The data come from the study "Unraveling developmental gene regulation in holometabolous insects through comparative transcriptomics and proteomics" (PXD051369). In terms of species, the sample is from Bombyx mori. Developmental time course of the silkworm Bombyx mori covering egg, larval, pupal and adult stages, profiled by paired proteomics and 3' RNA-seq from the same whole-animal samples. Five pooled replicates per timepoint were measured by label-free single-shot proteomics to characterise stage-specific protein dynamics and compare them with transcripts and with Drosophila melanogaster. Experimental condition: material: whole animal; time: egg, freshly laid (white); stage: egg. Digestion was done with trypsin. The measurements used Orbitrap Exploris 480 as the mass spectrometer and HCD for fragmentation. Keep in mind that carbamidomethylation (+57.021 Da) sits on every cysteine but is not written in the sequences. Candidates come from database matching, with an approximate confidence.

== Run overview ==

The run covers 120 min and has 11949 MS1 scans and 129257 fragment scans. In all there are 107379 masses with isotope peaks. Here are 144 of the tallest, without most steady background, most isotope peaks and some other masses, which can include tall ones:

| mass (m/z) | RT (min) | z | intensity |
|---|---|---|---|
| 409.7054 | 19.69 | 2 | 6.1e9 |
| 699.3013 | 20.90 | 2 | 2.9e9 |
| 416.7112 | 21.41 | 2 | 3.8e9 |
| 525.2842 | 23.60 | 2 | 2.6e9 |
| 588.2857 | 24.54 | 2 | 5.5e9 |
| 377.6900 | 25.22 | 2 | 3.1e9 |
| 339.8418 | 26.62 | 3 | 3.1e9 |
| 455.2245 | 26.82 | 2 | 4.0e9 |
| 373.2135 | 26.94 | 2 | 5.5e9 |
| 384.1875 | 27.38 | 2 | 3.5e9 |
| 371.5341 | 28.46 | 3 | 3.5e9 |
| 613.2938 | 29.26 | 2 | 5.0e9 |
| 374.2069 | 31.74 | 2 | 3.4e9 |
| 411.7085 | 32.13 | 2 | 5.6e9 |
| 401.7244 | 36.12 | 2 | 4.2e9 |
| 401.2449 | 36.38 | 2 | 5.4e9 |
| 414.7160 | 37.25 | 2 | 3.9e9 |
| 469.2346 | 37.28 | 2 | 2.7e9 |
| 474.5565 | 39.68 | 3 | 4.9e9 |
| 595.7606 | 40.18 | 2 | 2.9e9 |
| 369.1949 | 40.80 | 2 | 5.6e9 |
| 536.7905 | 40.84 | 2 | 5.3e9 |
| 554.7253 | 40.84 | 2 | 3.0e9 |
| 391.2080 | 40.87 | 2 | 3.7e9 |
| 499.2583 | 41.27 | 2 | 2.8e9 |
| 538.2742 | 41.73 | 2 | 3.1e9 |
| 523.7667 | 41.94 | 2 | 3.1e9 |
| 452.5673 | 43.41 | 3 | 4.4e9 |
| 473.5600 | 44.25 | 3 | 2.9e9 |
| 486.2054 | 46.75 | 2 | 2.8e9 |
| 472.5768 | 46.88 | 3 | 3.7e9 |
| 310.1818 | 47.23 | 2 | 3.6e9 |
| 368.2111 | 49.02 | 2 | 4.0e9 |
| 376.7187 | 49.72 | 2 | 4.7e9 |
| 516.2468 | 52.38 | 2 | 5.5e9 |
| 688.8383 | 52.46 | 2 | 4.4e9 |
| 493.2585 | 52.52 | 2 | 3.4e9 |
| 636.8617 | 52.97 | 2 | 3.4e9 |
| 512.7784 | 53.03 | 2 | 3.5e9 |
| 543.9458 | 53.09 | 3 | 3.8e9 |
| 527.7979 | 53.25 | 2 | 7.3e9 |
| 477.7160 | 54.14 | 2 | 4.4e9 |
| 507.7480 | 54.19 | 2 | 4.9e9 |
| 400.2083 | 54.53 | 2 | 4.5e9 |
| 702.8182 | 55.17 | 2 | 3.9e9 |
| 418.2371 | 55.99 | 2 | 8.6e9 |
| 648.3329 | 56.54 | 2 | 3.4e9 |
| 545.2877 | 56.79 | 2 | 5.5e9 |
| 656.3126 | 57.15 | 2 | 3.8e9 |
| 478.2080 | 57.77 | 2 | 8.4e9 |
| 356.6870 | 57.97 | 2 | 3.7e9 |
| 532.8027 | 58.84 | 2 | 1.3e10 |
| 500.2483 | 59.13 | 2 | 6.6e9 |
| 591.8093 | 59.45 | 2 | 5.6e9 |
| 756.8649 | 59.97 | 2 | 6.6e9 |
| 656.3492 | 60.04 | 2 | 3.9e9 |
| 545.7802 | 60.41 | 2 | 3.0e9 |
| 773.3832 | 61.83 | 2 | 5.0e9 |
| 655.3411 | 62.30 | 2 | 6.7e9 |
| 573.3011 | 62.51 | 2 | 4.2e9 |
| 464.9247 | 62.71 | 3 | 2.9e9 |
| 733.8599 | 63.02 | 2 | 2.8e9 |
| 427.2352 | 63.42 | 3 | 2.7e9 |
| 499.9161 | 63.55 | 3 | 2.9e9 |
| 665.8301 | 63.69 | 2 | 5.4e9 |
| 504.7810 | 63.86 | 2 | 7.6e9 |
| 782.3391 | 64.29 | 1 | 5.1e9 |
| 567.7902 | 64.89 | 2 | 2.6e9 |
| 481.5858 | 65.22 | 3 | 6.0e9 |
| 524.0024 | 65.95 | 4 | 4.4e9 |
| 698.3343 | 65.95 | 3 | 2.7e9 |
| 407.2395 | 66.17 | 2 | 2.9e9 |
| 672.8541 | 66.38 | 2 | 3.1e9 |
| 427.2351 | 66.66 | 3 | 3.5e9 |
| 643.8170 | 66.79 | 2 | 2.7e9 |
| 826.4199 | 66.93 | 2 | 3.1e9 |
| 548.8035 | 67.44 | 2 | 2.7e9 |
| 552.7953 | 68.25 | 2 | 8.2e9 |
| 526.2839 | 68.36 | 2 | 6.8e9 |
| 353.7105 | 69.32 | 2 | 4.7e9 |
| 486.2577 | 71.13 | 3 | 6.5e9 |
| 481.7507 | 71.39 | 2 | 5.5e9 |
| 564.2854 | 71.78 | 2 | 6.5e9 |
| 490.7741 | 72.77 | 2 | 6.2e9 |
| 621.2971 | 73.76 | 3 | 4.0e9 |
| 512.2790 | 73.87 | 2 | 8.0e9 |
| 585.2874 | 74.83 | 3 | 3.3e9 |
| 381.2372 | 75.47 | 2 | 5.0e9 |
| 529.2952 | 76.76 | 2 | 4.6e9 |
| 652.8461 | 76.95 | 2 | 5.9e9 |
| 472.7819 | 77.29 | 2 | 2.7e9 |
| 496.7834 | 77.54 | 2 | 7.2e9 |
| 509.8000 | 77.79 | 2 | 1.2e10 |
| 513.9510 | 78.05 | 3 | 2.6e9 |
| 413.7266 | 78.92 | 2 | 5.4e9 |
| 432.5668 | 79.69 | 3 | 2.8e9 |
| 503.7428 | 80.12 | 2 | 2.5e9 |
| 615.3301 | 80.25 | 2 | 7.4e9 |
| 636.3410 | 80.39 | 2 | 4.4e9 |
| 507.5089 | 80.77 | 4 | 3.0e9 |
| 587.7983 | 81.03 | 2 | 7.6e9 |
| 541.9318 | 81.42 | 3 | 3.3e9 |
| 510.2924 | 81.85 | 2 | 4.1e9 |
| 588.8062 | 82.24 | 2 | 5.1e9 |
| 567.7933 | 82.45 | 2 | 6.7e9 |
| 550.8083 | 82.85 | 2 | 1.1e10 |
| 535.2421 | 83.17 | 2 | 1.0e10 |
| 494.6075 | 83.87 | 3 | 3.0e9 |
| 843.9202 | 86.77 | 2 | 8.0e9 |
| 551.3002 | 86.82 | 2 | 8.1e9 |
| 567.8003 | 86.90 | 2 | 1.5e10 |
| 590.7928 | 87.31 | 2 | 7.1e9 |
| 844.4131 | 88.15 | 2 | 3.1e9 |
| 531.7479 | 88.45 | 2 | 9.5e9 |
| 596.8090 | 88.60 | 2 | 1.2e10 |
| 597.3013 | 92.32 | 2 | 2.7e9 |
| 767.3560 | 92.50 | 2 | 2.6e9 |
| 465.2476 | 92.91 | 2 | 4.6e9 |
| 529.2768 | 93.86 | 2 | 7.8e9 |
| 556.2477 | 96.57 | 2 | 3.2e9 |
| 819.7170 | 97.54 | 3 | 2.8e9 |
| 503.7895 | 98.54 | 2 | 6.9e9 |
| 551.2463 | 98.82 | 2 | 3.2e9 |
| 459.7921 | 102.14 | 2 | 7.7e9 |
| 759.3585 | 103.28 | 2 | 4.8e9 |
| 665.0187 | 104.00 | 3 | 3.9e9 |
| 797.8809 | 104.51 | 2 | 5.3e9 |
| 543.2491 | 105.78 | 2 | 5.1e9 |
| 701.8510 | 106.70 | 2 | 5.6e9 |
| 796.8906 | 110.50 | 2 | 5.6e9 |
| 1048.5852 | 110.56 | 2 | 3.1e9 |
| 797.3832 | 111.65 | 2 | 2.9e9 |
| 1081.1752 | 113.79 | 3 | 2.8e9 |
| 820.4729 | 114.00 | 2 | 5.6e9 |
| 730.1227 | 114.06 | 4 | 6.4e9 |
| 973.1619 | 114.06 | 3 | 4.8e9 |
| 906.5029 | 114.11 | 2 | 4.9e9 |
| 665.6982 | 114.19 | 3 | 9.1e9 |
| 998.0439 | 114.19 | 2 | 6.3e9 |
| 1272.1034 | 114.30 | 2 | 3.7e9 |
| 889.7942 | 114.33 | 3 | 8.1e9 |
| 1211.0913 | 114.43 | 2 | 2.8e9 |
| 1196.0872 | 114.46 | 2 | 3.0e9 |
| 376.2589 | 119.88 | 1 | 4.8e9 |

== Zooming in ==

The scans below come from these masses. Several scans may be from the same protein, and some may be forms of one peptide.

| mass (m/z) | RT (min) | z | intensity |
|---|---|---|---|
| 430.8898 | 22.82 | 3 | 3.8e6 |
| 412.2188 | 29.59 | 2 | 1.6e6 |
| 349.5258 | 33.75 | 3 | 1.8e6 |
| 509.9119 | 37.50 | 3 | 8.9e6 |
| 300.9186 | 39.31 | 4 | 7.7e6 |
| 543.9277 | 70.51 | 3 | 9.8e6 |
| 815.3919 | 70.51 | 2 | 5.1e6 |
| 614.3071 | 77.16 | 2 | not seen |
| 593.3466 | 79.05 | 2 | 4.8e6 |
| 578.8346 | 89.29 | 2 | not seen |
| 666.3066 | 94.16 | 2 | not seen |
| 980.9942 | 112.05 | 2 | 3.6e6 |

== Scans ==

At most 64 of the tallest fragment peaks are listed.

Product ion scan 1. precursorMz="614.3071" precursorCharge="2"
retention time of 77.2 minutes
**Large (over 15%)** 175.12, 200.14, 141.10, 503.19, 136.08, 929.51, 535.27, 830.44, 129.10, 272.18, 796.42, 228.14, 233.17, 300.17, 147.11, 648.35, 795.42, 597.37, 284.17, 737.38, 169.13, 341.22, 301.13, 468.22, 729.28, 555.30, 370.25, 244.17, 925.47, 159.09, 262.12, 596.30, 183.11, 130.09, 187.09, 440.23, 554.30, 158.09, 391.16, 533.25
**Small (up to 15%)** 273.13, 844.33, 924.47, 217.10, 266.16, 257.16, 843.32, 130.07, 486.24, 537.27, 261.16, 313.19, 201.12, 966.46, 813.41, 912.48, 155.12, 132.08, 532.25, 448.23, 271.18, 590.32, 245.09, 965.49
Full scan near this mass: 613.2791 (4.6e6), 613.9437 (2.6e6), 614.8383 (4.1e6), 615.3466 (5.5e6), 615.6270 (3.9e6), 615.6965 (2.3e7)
Interpreted peaks: 129.10 [y1-H2O], 147.11 [y1], 737.38 [y6], 262.12 [b2], 130.09 [y1-NH3], 391.16 [b3], 590.32 [y5], 245.09 [b2-NH3], 965.49 [y8]
Match: FNEVFENLSK picked at isotope +1 (0.80)

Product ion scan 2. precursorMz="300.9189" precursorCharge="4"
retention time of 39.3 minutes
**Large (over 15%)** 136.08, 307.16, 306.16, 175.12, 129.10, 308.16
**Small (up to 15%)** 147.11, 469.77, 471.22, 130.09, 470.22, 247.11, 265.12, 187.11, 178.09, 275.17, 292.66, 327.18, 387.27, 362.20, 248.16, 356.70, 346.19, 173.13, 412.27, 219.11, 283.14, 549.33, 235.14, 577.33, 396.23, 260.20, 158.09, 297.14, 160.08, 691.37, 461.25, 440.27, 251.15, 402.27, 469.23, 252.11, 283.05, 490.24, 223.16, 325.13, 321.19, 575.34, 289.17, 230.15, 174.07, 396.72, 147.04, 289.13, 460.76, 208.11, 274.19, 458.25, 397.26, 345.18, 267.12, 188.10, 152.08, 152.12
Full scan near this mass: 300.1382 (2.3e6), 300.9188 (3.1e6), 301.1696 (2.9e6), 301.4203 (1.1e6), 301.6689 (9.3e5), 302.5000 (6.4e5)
Interpreted peaks: nothing assigned
Match: unidentified

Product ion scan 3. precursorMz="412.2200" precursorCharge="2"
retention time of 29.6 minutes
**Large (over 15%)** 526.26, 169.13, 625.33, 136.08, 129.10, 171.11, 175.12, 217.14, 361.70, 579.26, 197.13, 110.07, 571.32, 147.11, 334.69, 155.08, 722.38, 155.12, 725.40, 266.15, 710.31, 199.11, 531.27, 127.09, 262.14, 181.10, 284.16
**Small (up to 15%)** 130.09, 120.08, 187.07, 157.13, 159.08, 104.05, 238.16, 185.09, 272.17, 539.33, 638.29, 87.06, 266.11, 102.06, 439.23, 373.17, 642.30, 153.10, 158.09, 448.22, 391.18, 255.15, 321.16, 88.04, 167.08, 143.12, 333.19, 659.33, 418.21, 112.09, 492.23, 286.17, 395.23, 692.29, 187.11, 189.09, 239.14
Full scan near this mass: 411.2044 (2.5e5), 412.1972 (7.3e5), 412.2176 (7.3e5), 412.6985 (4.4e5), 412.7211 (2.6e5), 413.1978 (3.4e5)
Interpreted peaks: 526.26 [y4], 625.33 [y5], 136.08 [immonium Y], 171.11 [a2], 175.12 [y1], 361.70 [y6++], 722.38 [y6], 199.11 [b2], 181.10 [b2-H2O], 439.23 [y3], 158.09 [y1-NH3], 112.09 [immonium R-NH3]
Match: TPVSTYR (0.99)

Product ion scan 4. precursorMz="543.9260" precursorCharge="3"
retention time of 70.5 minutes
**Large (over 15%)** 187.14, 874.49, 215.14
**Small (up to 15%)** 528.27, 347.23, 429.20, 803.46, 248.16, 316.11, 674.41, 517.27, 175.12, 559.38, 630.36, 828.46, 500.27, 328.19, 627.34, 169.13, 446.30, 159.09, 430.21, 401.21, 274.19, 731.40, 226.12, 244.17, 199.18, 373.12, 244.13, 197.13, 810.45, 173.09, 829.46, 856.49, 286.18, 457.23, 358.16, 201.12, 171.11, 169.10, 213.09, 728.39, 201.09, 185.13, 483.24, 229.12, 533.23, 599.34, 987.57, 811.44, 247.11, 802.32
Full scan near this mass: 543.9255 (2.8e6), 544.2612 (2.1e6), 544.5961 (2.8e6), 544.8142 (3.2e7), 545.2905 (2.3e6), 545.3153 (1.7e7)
Interpreted peaks: 517.27 [y4], 175.12 [y1], 630.36 [y5], 828.46 [y7], 159.09 [immonium W], 430.21 [b3], 274.19 [y2], 731.40 [y6], 226.12 [b2-H2O], 244.13 [b2], 810.45 [y7-H2O], 811.44 [y7-NH3], 802.32 [b6]
Match: DKWPDCPTLNEVR (0.90)
Probably co-isolated: TIAEDLVVTK, 2+, precursor 544.81. Ions: 215.14 [b2], 248.16 [y2], 286.18 [b3], 347.23 [y3], 446.30 [y4], 559.38 [y5], 674.41 [y6], 803.46 [y7], 874.49 [y8]

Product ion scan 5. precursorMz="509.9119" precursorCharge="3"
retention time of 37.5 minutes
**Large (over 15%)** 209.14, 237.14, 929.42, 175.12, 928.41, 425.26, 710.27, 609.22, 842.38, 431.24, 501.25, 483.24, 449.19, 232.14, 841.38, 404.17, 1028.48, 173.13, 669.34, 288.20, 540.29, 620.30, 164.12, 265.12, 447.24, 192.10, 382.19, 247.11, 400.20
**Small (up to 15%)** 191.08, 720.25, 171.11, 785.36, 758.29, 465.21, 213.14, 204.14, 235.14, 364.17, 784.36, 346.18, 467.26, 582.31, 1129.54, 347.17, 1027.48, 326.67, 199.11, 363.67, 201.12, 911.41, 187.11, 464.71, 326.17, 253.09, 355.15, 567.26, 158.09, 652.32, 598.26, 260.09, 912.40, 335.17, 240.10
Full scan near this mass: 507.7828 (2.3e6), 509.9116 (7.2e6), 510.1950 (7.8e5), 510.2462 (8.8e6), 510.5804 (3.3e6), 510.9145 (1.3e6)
Interpreted peaks: 209.14 [a2], 237.14 [b2], 175.12 [y1], 928.41 [y8], 425.26 [y3], 501.25 [b4], 483.24 [b4-H2O], 841.38 [y7], 173.13 [internal TV-CO], 669.34 [y5], 288.20 [y2], 540.29 [y4], 265.12 [internal YT], 382.19 [b3-H2O], 247.11 [internal YT-H2O], 400.20 [b3], 213.14 [y3++], 784.36 [y6], 582.31 [b5-H2O], 1027.48 [y9], 201.12 [internal TV], 187.11 [internal VS], 464.71 [y8++], 326.17 [y5-H2O++], 253.09 [internal DH], 158.09 [y1-NH3], 260.09 [internal SGD], 335.17 [y5++]
Match: HVYTVSGDEDHIR (0.99)

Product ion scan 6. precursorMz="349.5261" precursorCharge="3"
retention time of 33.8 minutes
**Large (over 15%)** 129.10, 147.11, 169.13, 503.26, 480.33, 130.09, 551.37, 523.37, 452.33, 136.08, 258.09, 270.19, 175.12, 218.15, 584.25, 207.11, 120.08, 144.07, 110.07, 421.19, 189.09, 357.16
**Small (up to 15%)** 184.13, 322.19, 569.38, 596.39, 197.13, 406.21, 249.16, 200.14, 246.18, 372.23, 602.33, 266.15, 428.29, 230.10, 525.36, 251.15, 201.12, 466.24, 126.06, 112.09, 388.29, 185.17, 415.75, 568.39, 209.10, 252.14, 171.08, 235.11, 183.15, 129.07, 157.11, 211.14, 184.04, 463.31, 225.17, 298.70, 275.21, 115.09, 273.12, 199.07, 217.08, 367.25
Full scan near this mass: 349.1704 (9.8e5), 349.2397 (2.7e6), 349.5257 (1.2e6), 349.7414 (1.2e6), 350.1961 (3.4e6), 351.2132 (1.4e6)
Interpreted peaks: 129.10 [y1-H2O], 147.11 [y1], 130.09 [y1-NH3], 120.08 [immonium F], 110.07 [immonium H], 189.09 [a2], 322.19 [internal AHL], 596.39 [y5], 372.23 [y6++], 525.36 [y4], 388.29 [y3], 415.75 [y7++], 298.70 [y5++], 275.21 [y2], 199.07 [b2-H2O], 217.08 [b2]
Match: DTSFAHLKK (0.99)

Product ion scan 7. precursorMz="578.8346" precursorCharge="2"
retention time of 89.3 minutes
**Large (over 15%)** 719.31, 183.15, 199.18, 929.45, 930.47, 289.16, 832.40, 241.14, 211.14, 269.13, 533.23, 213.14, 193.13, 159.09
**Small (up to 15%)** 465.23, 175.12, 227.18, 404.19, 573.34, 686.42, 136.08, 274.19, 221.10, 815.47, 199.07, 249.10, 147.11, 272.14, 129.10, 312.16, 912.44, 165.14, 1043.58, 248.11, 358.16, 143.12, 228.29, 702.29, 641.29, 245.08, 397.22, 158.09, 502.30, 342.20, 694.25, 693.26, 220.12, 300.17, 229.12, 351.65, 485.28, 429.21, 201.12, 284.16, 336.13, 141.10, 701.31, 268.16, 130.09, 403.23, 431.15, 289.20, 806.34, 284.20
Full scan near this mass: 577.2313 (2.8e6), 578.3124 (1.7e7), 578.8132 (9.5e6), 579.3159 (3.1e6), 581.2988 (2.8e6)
Interpreted peaks: 199.18 [a2], 175.12 [y1], 227.18 [b2], 573.34 [y5], 686.42 [y6], 274.19 [y2], 815.47 [y7], 1043.58 [y9], 158.09 [y1-NH3], 502.30 [y4], 342.20 [b3], 485.28 [y4-NH3], 403.23 [y3]
Match: LLDELAVEVR (0.99)

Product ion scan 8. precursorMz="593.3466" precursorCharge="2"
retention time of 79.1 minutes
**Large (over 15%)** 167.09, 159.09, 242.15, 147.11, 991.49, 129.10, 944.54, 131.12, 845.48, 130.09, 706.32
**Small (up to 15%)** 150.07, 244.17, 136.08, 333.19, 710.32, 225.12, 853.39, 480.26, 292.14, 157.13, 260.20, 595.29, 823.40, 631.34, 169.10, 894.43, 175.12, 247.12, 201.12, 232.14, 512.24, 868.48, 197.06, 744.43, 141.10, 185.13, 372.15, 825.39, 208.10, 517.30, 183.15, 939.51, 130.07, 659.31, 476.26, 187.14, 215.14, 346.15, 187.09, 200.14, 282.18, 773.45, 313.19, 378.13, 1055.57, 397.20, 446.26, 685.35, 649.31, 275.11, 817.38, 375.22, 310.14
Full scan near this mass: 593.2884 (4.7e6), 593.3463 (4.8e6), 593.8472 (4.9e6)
Interpreted peaks: 242.15 [b2], 147.11 [y1], 129.10 [y1-H2O], 944.54 [y9], 845.48 [y8], 130.09 [y1-NH3], 225.12 [b2-NH3], 260.20 [y2], 631.34 [y6], 744.43 [y7], 372.15 [internal NAAD], 517.30 [y5], 1055.57 [y10-NH3], 446.26 [y4], 375.22 [y3]
Match: LQVTLNAADIK (0.99)

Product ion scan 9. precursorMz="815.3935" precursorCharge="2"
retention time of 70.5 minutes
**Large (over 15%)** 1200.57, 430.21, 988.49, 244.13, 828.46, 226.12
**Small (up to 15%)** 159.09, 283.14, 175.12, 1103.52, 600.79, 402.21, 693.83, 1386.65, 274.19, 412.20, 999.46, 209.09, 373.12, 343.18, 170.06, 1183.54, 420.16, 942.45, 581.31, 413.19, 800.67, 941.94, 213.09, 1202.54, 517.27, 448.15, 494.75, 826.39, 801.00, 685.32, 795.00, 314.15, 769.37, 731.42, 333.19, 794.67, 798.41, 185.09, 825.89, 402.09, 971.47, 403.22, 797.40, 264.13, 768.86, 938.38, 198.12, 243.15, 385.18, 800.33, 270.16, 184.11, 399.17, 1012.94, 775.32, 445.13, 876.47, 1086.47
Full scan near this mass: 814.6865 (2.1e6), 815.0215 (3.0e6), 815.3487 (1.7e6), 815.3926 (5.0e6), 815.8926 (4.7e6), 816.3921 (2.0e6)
The same neutral mass as scan 4, at another charge and at about the same time. Recurring here: that scan's b2, b3, y1, y2, y4 and y7.
Interpreted peaks: 1200.57 [y10], 430.21 [b3], 988.49 [y8], 244.13 [b2], 828.46 [y7], 226.12 [b2-H2O], 159.09 [immonium W], 175.12 [y1], 1103.52 [y9], 600.79 [y10++], 402.21 [a3], 693.83 [y11++], 1386.65 [y11], 274.19 [y2], 412.20 [b3-H2O], 373.12 [internal PDC], 1183.54 [y10-NH3], 413.19 [b3-NH3], 213.09 [internal PD], 517.27 [y4], 494.75 [y8++], 685.32 [y11-NH3++], 185.09 [internal PD-CO], 971.47 [y8-NH3], 399.17 [internal WPD]
Match: DKWPDCPTLNEVR (0.90)

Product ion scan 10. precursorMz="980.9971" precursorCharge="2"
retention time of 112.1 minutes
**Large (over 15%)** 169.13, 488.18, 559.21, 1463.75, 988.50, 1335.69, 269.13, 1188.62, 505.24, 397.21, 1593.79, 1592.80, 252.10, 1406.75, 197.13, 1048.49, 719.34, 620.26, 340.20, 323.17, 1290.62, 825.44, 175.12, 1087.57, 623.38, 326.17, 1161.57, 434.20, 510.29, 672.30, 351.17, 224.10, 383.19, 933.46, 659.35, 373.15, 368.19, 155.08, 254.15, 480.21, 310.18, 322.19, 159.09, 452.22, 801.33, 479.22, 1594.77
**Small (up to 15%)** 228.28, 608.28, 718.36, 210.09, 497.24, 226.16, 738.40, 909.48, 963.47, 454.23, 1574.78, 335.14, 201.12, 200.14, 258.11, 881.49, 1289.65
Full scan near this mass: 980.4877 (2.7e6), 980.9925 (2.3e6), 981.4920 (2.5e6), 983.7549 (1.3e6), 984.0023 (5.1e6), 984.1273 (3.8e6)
Interpreted peaks: 1463.75 [y13], 988.50 [y8], 1335.69 [y11], 269.13 [b3], 1188.62 [y10], 397.21 [y3], 1592.80 [y14], 252.10 [b3-NH3], 340.20 [a4], 825.44 [y7], 1087.57 [y9], 623.38 [y5], 326.17 [internal PVE], 510.29 [y4], 351.17 [b4-NH3], 383.19 [internal GPVE], 368.19 [b4], 254.15 [internal GPV], 480.21 [b5-NH3], 310.18 [y2], 479.22 [b5-H2O], 608.28 [b7-NH3], 497.24 [b5], 738.40 [y6], 454.23 [internal PVEGA], 1574.78 [y14-H2O], 258.11 [internal EGA]
Match: NGPVEGAFTVYSDLLSYK picked at isotope +1 (0.90)

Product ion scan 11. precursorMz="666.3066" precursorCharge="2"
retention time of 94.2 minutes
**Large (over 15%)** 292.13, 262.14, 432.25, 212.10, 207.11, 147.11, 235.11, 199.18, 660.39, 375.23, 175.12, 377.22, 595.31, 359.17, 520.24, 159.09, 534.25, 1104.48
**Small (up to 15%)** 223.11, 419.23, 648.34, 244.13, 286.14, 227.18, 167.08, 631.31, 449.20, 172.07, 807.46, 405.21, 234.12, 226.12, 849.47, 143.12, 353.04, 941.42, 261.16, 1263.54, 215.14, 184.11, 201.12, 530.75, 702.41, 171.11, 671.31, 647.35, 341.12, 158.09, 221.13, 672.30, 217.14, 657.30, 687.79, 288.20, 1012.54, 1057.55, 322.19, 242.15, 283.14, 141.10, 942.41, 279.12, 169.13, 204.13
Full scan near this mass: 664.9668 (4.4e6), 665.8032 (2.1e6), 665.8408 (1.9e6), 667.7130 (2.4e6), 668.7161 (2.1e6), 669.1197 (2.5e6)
Interpreted peaks: nothing assigned
Match: no confident match

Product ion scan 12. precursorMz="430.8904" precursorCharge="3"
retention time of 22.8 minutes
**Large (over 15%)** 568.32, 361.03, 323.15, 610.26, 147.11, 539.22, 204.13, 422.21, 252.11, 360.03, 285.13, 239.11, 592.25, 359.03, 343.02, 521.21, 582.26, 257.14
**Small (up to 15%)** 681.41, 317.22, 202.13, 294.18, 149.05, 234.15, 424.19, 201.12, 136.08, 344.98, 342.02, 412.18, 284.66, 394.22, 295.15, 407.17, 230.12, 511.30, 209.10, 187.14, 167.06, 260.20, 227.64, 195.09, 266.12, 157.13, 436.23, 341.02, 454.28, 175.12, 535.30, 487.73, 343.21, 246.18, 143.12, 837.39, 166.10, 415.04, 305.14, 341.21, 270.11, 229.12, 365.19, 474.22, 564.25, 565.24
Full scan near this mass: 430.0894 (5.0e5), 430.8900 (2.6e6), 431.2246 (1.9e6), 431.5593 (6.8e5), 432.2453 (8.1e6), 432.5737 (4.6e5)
Interpreted peaks: 568.32 [y6], 323.15 [internal GGHA], 610.26 [b6], 147.11 [y1], 539.22 [b5], 252.11 [internal GGH], 239.11 [b2], 592.25 [b6-H2O], 521.21 [b5-H2O], 582.26 [a6], 681.41 [y7], 317.22 [y3], 424.19 [b4], 284.66 [y6++], 407.17 [b4-NH3], 511.30 [y5], 209.10 [internal HA], 227.64 [y4++], 195.09 [internal GH], 454.28 [y4], 487.73 [b10++], 246.18 [y2], 837.39 [b9], 341.21 [y7++], 270.11 [b5++], 365.19 [internal LGGH]
Match: HTQGDALGGHAVK (0.99)

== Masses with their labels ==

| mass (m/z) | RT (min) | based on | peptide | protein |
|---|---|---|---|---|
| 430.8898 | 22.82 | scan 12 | HTQGDALGGHAVK | Cathepsin B (Q9BLI9) |
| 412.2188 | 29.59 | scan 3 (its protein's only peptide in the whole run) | TPVSTYR | Lysosomal acid phosphatase (A0A8R1WHA6) (rests on one peptide) |
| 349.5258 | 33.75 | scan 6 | DTSFAHLKK | Cathepsin B (Q9BLI9) |
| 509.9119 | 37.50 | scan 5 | HVYTVSGDEDHIR | Cathepsin B (Q9BLI9) |
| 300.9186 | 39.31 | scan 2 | unknown | - |
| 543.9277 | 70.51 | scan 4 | DKWPDCPTLNEVR | Cathepsin B (Q9BLI9) |
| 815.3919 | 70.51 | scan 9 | DKWPDCPTLNEVR | Cathepsin B (Q9BLI9) |
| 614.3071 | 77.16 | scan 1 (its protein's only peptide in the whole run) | FNEVFENLSK picked at isotope +1 (uncertain) | Lysosomal acid phosphatase (A0A8R1WHA6), if the peptide is right (rests on one peptide) |
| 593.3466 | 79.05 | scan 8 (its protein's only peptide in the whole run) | LQVTLNAADIK | DFDF domain-containing protein (A0A8R1WHA7) (rests on one peptide) |
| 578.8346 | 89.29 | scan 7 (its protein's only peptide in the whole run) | LLDELAVEVR | Uncharacterized protein (A0A8R2QWB4) (rests on one peptide) |
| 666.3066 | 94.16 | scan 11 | unknown | - |
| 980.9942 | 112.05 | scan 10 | NGPVEGAFTVYSDLLSYK picked at isotope +1 | Cathepsin B (Q9BLI9) |

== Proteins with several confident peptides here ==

- Scans 4, 5, 6, 9, 10 and 12: 5 peptides of Cathepsin B (Q9BLI9). These scans cover residues 49-57, 91-103, 230-242, 248-265 and 271-283 of its 337 residues.